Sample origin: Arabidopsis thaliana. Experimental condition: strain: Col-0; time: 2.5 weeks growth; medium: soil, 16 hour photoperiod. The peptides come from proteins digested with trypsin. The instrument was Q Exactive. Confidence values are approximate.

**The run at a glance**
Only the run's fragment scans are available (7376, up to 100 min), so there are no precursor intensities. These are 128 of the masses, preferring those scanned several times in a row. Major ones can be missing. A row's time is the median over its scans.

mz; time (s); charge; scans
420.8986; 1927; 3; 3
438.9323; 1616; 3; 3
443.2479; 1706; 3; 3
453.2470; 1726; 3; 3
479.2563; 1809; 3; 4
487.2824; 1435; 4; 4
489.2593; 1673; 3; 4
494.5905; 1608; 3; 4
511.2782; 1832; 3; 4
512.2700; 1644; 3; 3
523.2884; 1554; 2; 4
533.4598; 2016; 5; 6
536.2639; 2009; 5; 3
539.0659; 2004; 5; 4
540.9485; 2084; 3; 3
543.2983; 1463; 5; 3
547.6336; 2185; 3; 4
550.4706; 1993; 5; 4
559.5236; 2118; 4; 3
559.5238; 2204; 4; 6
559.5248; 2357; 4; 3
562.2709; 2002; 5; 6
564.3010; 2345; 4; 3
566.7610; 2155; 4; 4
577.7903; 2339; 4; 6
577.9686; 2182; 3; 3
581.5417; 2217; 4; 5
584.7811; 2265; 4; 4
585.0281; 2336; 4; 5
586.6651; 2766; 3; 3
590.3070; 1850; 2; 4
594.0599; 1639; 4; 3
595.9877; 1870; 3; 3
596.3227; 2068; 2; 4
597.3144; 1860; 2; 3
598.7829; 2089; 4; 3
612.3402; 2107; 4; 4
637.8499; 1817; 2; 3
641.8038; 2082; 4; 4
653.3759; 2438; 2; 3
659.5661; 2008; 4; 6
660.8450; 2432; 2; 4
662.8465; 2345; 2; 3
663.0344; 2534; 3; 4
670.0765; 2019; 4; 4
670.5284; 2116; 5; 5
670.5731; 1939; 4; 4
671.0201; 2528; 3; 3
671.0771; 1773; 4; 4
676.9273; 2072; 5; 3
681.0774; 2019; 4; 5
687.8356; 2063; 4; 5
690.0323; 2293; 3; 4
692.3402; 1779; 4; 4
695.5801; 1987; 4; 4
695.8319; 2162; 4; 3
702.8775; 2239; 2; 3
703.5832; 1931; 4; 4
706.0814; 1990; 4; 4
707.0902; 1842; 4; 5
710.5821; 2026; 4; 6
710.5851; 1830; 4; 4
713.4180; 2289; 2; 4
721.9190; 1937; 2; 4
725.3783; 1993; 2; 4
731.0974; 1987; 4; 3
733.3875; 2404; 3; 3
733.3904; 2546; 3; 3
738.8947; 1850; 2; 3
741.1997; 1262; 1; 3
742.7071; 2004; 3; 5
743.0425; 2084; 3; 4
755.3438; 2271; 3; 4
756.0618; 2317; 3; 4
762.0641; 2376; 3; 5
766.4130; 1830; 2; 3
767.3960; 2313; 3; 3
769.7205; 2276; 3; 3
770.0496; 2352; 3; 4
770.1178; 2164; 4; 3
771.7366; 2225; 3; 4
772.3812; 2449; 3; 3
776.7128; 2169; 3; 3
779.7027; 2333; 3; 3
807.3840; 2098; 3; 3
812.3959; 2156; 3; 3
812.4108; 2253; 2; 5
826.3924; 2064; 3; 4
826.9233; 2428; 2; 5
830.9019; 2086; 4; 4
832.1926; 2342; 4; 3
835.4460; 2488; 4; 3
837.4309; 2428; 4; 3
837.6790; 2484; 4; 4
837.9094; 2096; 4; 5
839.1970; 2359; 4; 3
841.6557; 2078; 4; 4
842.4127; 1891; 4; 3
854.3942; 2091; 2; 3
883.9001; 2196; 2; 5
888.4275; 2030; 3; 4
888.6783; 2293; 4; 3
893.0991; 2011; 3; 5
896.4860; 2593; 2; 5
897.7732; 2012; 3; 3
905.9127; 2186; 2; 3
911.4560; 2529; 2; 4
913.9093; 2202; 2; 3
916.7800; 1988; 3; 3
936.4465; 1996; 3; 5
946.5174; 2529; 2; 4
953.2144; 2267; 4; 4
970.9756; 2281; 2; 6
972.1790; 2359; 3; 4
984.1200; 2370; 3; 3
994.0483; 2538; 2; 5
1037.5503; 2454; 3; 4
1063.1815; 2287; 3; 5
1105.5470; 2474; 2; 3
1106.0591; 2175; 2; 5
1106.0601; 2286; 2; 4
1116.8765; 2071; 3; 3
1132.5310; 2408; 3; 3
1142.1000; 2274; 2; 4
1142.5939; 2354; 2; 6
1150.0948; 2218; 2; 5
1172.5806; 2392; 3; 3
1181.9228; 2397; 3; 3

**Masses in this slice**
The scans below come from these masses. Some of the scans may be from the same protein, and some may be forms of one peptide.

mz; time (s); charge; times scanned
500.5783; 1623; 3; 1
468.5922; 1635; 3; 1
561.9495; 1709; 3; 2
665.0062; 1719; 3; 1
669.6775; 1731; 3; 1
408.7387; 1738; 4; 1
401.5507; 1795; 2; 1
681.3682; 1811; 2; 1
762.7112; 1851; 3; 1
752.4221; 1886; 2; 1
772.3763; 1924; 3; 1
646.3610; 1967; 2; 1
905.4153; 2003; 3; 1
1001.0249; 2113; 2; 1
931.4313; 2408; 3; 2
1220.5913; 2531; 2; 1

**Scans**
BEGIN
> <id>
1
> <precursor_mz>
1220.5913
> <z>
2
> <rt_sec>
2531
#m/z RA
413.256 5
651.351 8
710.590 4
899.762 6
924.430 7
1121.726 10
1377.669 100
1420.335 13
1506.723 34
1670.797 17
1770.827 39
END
Call: WILQETYEPENLGTDSFLER [fairly high]
From: Probable phosphoribosylformylglycinamidine synthase, chloroplastic/mitochondrial (At1g74260, Q9M8D3)
Annotated peaks: y5+ (651.351), y8+ (924.430), y12+ (1377.669), y13+ (1506.723), y15+ (1770.827), b3+ (413.256)

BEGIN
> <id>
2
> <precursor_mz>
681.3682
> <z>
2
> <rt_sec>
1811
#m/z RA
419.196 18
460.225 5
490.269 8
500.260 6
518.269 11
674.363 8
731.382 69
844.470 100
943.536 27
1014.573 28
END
Call: LSM[+15.9949]AVIGTINGGGR [fairly high]
From: Probable phosphoribosylformylglycinamidine synthase, chloroplastic/mitochondrial (At1g74260, Q9M8D3)
Annotated peaks: y5+ (460.225), y7+ (674.363), y8+ (731.382), y9+ (844.470), y10+ (943.536), y11+ (1014.573), b4+ (419.196), b5+ (518.269), b5-H2O+ (500.260), a5+ (490.269)

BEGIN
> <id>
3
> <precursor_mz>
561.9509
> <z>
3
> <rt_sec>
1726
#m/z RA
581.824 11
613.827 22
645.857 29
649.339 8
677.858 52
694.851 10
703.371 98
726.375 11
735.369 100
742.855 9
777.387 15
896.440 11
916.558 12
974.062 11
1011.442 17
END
Call: DVDGAYM[+15.9949]TKVD[+14.0157]LQAK [very low] or DVDGAYM[+15.9949]TK[+14.0157]VDLQAK [very low]
From: Keratin, type II cytoskeletal 1 (KRT1, P04264, Homo sapiens) (or a close relative), a common contaminant, if the peptide is right
Annotated peaks, taking the likeliest candidate: y8+ (916.558), y10++ (613.827), y11++ (649.339), y12++ (677.858), y13++ (735.369), y10-CH4SO++ (581.824), y12-CH4SO++ (645.857), y13-CH4SO++ (703.371), y13-H2O++ (726.375)

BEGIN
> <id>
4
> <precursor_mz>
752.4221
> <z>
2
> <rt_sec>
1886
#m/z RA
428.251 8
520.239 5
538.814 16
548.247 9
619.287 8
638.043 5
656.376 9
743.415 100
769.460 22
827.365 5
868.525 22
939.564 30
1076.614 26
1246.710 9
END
Call: QEGLHAVIVEVGPR [fairly high]
From: Probable phosphoribosylformylglycinamidine synthase, chloroplastic/mitochondrial (At1g74260, Q9M8D3)
Annotated peaks: y6+ (656.376), y7+ (769.460), y8+ (868.525), y9+ (939.564), y10+ (1076.614), y10++ (538.814), y12+ (1246.710), b5-NH3+ (548.247), b6-NH3+ (619.287), prec-H2O++ (743.415)

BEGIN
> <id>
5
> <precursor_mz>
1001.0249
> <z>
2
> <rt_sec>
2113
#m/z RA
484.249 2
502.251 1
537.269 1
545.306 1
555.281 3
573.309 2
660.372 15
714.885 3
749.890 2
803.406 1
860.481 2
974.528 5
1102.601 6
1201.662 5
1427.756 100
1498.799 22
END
Call: none found

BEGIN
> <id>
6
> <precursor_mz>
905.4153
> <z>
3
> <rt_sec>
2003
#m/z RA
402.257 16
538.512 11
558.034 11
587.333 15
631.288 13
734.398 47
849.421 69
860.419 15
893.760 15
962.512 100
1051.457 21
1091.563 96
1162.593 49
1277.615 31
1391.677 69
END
Call: IGM[+15.9949]GGGAASSM[+15.9949]VSGQNDAELDFNAVQR [fairly high]
From: Probable phosphoribosylformylglycinamidine synthase, chloroplastic/mitochondrial (At1g74260, Q9M8D3)
Annotated peaks: y5+ (587.333), y6+ (734.398), y7+ (849.421), y8+ (962.512), y9+ (1091.563), y10+ (1162.593), y11+ (1277.615), y12+ (1391.677), b8+ (631.288), b12+ (1051.457)

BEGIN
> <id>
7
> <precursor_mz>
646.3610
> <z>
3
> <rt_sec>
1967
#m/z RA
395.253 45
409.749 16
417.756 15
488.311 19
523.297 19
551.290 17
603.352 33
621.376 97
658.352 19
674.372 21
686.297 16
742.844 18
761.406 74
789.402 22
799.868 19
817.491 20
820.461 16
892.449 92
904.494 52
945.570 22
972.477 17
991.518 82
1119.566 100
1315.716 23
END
Call: KLELHPVQVMSADEIVK isolated at M+1 [high]
From: Pullulanase 1, chloroplastic (PU1, Q8GTR4)
Annotated peaks: y4+ (488.311), y6+ (674.372), y7+ (761.406), y8+ (892.449), y9+ (991.518), y10+ (1119.566), y12+ (1315.716), y12++ (658.352), y16++ (904.494), b5+ (621.376), b7+ (817.491), b8+ (945.570), b14++ (789.402), y10-H2O++ (551.290), b5-H2O+ (603.352)

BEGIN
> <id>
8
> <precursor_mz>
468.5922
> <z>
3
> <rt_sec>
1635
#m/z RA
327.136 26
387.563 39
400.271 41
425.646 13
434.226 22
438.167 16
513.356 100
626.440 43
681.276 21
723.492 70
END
Call: NEHNWPLIKPR [fairly high]
From: Pullulanase 1, chloroplastic (PU1, Q8GTR4)
Annotated peaks: y3+ (400.271), y4+ (513.356), y5+ (626.440), y6+ (723.492), y9+++ (387.563), b5+ (681.276)

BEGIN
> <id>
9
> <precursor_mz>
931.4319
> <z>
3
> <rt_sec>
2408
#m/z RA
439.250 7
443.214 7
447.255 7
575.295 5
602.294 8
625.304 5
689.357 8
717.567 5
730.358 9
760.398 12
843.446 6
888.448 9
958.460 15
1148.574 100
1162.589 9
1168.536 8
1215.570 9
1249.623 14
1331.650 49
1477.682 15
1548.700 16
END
Call: ALEEINQEM[+15.9949]GLAFDEQDLQYYTR [fairly high]
From: Probable phosphoribosylformylglycinamidine synthase, chloroplastic/mitochondrial (At1g74260, Q9M8D3)
Annotated peaks: y4+ (602.294), y5+ (730.358), y6+ (843.446), y7+ (958.460), y9+ (1215.570), y11+ (1477.682), y12+ (1548.700), b4+ (443.214)

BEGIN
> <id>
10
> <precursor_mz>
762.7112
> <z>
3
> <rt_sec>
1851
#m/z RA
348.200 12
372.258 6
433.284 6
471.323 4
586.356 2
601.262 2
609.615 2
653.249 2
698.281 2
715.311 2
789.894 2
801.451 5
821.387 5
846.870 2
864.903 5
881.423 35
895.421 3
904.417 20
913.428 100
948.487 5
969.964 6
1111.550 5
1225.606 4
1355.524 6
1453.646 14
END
Call: LSFIPSSTNNNYM[+15.9949]SQDVKPK [high]
From: Probable phosphoribosylformylglycinamidine synthase, chloroplastic/mitochondrial (At1g74260, Q9M8D3)
Annotated peaks: y3+ (372.258), y4+ (471.323), y5+ (586.356), y7+ (801.451), y8+ (948.487), y9+ (1111.550), y10+ (1225.606), y14++ (821.387), y15++ (864.903), y16++ (913.428), y17++ (969.964), y16-CH4SO++ (881.423), y16-H2O++ (904.417), internal-PSSTNN (601.262)

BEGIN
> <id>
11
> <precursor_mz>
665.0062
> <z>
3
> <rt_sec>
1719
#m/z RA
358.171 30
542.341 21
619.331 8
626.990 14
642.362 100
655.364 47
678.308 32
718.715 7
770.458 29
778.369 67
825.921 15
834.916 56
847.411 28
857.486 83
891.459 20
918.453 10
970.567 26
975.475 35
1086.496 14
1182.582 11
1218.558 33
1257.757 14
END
Call: NPIISIHDQGAGGNC[+57.0215]NVVK [high]
From: Probable phosphoribosylformylglycinamidine synthase, chloroplastic/mitochondrial (At1g74260, Q9M8D3)
Annotated peaks: y5+ (619.331), y8+ (847.411), y9+ (918.453), y10+ (975.475), y12+ (1218.558), y13++ (678.308), y15++ (778.369), y16++ (834.916), y17++ (891.459), y18+++ (626.990), y11-NH3+ (1086.496), y16-H2O++ (825.921)

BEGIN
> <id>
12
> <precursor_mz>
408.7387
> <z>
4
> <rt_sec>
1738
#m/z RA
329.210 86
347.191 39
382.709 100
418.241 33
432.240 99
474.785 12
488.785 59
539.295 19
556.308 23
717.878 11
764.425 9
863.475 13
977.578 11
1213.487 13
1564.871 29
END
Call: KQEGLHAVIVEVGPR [fairly high]
From: Probable phosphoribosylformylglycinamidine synthase, chloroplastic/mitochondrial (At1g74260, Q9M8D3)
Annotated peaks: b5+ (556.308), b6++ (347.191), b7++ (382.709), b8+ (863.475), b8++ (432.240), b9++ (488.785), y5-H2O+ (539.295)

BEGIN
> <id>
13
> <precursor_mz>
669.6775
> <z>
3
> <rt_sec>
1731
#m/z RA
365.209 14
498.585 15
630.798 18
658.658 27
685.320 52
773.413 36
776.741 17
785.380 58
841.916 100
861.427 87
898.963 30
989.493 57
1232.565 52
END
Call: NPIISIHDQGAGGNC[+71.0371]NVVK [very low]
From: Probable phosphoribosylformylglycinamidine synthase, chloroplastic/mitochondrial (At1g74260, Q9M8D3), if the peptide is right
Annotated peaks: y8+ (861.427), y10+ (989.493), y12+ (1232.565), y13++ (685.320), y15++ (785.380), y16++ (841.916)

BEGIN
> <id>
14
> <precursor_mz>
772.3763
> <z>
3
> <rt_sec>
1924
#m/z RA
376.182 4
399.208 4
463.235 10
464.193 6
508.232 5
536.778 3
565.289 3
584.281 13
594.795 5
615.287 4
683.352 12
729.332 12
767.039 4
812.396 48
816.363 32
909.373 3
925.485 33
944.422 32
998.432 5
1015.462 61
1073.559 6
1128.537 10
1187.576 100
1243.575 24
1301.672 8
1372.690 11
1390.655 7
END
Call: RDPTNVELFDIAQSNSEHSR [high]
From: Probable phosphoribosylformylglycinamidine synthase, chloroplastic/mitochondrial (At1g74260, Q9M8D3)
Annotated peaks: y3+ (399.208), y5+ (615.287), y6+ (729.332), y7+ (816.363), y8+ (944.422), y9+ (1015.462), y9++ (508.232), y10+ (1128.537), y11+ (1243.575), y12+ (1390.655), b5+ (584.281), b6+ (683.352), b7+ (812.396), b8+ (925.485), b9++ (536.778), b10+ (1187.576), y9-NH3+ (998.432)

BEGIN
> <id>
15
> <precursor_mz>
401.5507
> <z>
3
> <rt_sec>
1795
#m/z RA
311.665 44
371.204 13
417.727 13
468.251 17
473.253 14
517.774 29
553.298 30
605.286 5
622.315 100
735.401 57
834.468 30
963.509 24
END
Call: PAAEVIHFYR [high]
From: Probable phosphoribosylformylglycinamidine synthase, chloroplastic/mitochondrial (At1g74260, Q9M8D3)
Annotated peaks: y4+ (622.315), y4++ (311.665), y5+ (735.401), y6+ (834.468), y7+ (963.509), y8++ (517.774), y9++ (553.298), b5+ (468.251), y4-NH3+ (605.286), y7-H2O++ (473.253)

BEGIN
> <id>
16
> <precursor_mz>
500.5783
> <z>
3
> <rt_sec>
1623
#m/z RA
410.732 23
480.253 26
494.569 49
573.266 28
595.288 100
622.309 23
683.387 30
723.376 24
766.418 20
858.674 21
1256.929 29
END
Call: QQVEEYKDFASR [fairly high]
From: Leucine--tRNA ligase, chloroplastic/mitochondrial (EMB2369, Q9XEA0)
Annotated peaks: y4+ (480.253), y5+ (595.288), y6+ (723.376), y10++ (622.309), prec-H2O+++ (494.569)

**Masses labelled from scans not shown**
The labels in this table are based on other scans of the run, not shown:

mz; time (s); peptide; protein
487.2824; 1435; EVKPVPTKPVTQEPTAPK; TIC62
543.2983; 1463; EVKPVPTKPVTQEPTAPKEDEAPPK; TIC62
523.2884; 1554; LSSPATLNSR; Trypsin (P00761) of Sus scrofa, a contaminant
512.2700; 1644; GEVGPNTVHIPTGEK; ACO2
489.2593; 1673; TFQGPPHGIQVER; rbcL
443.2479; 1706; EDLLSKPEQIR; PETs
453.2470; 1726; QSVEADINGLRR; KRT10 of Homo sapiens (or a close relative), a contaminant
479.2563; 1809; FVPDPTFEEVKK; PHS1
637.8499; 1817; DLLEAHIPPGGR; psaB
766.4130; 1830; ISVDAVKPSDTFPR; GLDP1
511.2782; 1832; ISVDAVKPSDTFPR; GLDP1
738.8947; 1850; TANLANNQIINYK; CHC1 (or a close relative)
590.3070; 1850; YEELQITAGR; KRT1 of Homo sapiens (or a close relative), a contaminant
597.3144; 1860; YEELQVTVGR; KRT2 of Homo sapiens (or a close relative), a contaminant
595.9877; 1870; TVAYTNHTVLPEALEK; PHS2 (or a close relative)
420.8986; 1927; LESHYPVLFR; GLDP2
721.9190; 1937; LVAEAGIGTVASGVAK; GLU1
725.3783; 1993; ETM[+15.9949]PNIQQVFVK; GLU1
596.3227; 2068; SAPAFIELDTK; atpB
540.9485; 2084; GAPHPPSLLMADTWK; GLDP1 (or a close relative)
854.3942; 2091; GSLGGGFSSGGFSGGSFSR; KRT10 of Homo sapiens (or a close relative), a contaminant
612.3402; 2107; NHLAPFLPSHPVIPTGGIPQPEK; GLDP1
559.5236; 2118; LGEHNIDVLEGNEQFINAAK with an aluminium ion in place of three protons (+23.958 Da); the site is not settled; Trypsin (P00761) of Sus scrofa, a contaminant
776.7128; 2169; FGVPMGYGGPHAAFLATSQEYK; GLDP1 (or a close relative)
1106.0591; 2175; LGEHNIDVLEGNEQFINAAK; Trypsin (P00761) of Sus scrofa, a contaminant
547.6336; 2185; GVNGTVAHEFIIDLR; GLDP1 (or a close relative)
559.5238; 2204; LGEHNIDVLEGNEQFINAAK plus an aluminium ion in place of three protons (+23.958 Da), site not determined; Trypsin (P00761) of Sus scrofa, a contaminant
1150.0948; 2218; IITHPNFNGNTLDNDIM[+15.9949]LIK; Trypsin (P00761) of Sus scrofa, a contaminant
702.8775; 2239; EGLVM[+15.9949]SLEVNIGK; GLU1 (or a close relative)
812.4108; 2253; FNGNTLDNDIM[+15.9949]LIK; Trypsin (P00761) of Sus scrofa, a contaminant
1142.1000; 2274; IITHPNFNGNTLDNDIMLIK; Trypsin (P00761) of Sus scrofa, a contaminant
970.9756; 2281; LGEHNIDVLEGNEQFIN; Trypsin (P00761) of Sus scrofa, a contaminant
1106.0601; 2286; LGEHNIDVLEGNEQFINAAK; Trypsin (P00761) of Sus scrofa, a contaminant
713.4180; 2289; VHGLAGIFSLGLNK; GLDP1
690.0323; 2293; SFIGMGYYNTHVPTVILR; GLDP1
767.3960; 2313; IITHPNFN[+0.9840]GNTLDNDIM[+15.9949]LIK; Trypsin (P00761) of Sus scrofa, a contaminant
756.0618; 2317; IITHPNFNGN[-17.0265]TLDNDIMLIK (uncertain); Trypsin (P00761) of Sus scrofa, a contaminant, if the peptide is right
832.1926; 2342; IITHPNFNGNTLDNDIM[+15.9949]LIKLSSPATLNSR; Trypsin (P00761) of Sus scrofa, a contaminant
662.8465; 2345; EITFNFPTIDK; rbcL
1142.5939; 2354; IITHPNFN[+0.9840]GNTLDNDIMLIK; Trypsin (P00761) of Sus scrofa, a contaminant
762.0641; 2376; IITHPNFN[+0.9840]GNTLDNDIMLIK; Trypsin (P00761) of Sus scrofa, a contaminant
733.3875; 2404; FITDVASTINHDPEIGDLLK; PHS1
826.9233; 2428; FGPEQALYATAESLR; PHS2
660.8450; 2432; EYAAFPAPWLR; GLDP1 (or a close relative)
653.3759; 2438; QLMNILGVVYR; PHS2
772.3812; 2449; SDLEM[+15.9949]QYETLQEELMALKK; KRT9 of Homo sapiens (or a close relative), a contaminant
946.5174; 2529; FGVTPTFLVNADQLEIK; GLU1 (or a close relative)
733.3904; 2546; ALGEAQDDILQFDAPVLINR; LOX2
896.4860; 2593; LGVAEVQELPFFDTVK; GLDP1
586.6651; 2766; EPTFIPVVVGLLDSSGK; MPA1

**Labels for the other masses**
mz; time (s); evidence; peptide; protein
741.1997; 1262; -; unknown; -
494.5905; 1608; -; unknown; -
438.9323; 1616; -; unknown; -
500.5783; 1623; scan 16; QQVEEYKDFASR; EMB2369
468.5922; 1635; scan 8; NEHNWPLIKPR; PU1
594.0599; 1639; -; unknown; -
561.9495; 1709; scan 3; DVDGAYM[+15.9949]TKVD[+14.0157]LQAK (only a guess); KRT1 of Homo sapiens (or a close relative), a contaminant, if the peptide is right
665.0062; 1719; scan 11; NPIISIHDQGAGGNC[+57.0215]NVVK; At1g74260
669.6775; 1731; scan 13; NPIISIHDQGAGGNC[+71.0371]NVVK (only a guess); At1g74260, if the peptide is right
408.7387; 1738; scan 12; KQEGLHAVIVEVGPR; At1g74260
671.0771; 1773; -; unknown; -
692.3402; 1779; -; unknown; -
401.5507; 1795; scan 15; PAAEVIHFYR; At1g74260
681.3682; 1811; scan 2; LSM[+15.9949]AVIGTINGGGR; At1g74260
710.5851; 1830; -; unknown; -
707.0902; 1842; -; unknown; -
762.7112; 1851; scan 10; LSFIPSSTNNNYM[+15.9949]SQDVKPK; At1g74260
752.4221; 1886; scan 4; QEGLHAVIVEVGPR; At1g74260
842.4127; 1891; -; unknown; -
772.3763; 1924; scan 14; RDPTNVELFDIAQSNSEHSR; At1g74260
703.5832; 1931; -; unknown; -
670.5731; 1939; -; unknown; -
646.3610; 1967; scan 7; KLELHPVQVMSADEIVK isolated at M+1; PU1
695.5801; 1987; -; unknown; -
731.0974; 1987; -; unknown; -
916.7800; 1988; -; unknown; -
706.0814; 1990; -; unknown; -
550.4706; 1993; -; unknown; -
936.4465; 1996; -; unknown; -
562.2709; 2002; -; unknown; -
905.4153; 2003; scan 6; IGM[+15.9949]GGGAASSM[+15.9949]VSGQNDAELDFNAVQR; At1g74260
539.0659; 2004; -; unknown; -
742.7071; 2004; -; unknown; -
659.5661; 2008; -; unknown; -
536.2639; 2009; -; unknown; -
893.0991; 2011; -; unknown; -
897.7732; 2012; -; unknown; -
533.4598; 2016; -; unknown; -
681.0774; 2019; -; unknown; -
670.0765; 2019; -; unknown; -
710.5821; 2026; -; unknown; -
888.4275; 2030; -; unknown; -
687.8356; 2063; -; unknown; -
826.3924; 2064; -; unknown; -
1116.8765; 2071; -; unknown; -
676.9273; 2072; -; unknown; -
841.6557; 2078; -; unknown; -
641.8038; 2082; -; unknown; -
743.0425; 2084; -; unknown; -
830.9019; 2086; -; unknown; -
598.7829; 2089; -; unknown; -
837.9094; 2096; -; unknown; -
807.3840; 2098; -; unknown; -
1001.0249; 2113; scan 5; unknown; -
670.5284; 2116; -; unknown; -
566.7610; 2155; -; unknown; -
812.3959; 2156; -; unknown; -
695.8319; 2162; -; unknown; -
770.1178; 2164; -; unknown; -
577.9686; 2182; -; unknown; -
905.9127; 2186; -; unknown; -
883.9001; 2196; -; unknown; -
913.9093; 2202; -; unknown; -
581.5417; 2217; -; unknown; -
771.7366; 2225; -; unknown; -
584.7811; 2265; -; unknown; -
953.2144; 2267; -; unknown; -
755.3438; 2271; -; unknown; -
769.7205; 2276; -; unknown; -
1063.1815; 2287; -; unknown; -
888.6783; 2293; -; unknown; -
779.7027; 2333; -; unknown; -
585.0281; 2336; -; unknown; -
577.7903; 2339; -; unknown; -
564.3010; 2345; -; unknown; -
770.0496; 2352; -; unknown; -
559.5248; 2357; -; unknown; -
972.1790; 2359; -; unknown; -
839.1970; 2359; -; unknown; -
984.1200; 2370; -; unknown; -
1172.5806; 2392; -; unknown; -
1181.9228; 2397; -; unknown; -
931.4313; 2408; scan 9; ALEEINQEM[+15.9949]GLAFDEQDLQYYTR; At1g74260
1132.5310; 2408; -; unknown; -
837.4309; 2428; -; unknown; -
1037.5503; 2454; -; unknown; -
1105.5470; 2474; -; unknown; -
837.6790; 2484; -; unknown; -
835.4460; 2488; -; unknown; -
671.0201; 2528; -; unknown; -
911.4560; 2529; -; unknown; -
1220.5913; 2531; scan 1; WILQETYEPENLGTDSFLER; At1g74260
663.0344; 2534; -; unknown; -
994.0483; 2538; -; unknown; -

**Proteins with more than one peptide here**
- Scans 1, 2, 4, 6, 9, 10, 11, 12, 14 and 15: 10 peptides of Probable phosphoribosylformylglycinamidine synthase, chloroplastic/mitochondrial (At1g74260, Q9M8D3). These scans cover residues 83-92, 143-162, 164-178, 267-289, 297-316, 544-570, 593-611, 668-681 and 1122-1141 of its 1407 residues. Scan 13 may belong here too.
- Scans 7 and 8: 2 peptides of Pullulanase 1, chloroplastic (PU1, Q8GTR4). These scans cover residues 807-817 and 922-938 of its 965 residues.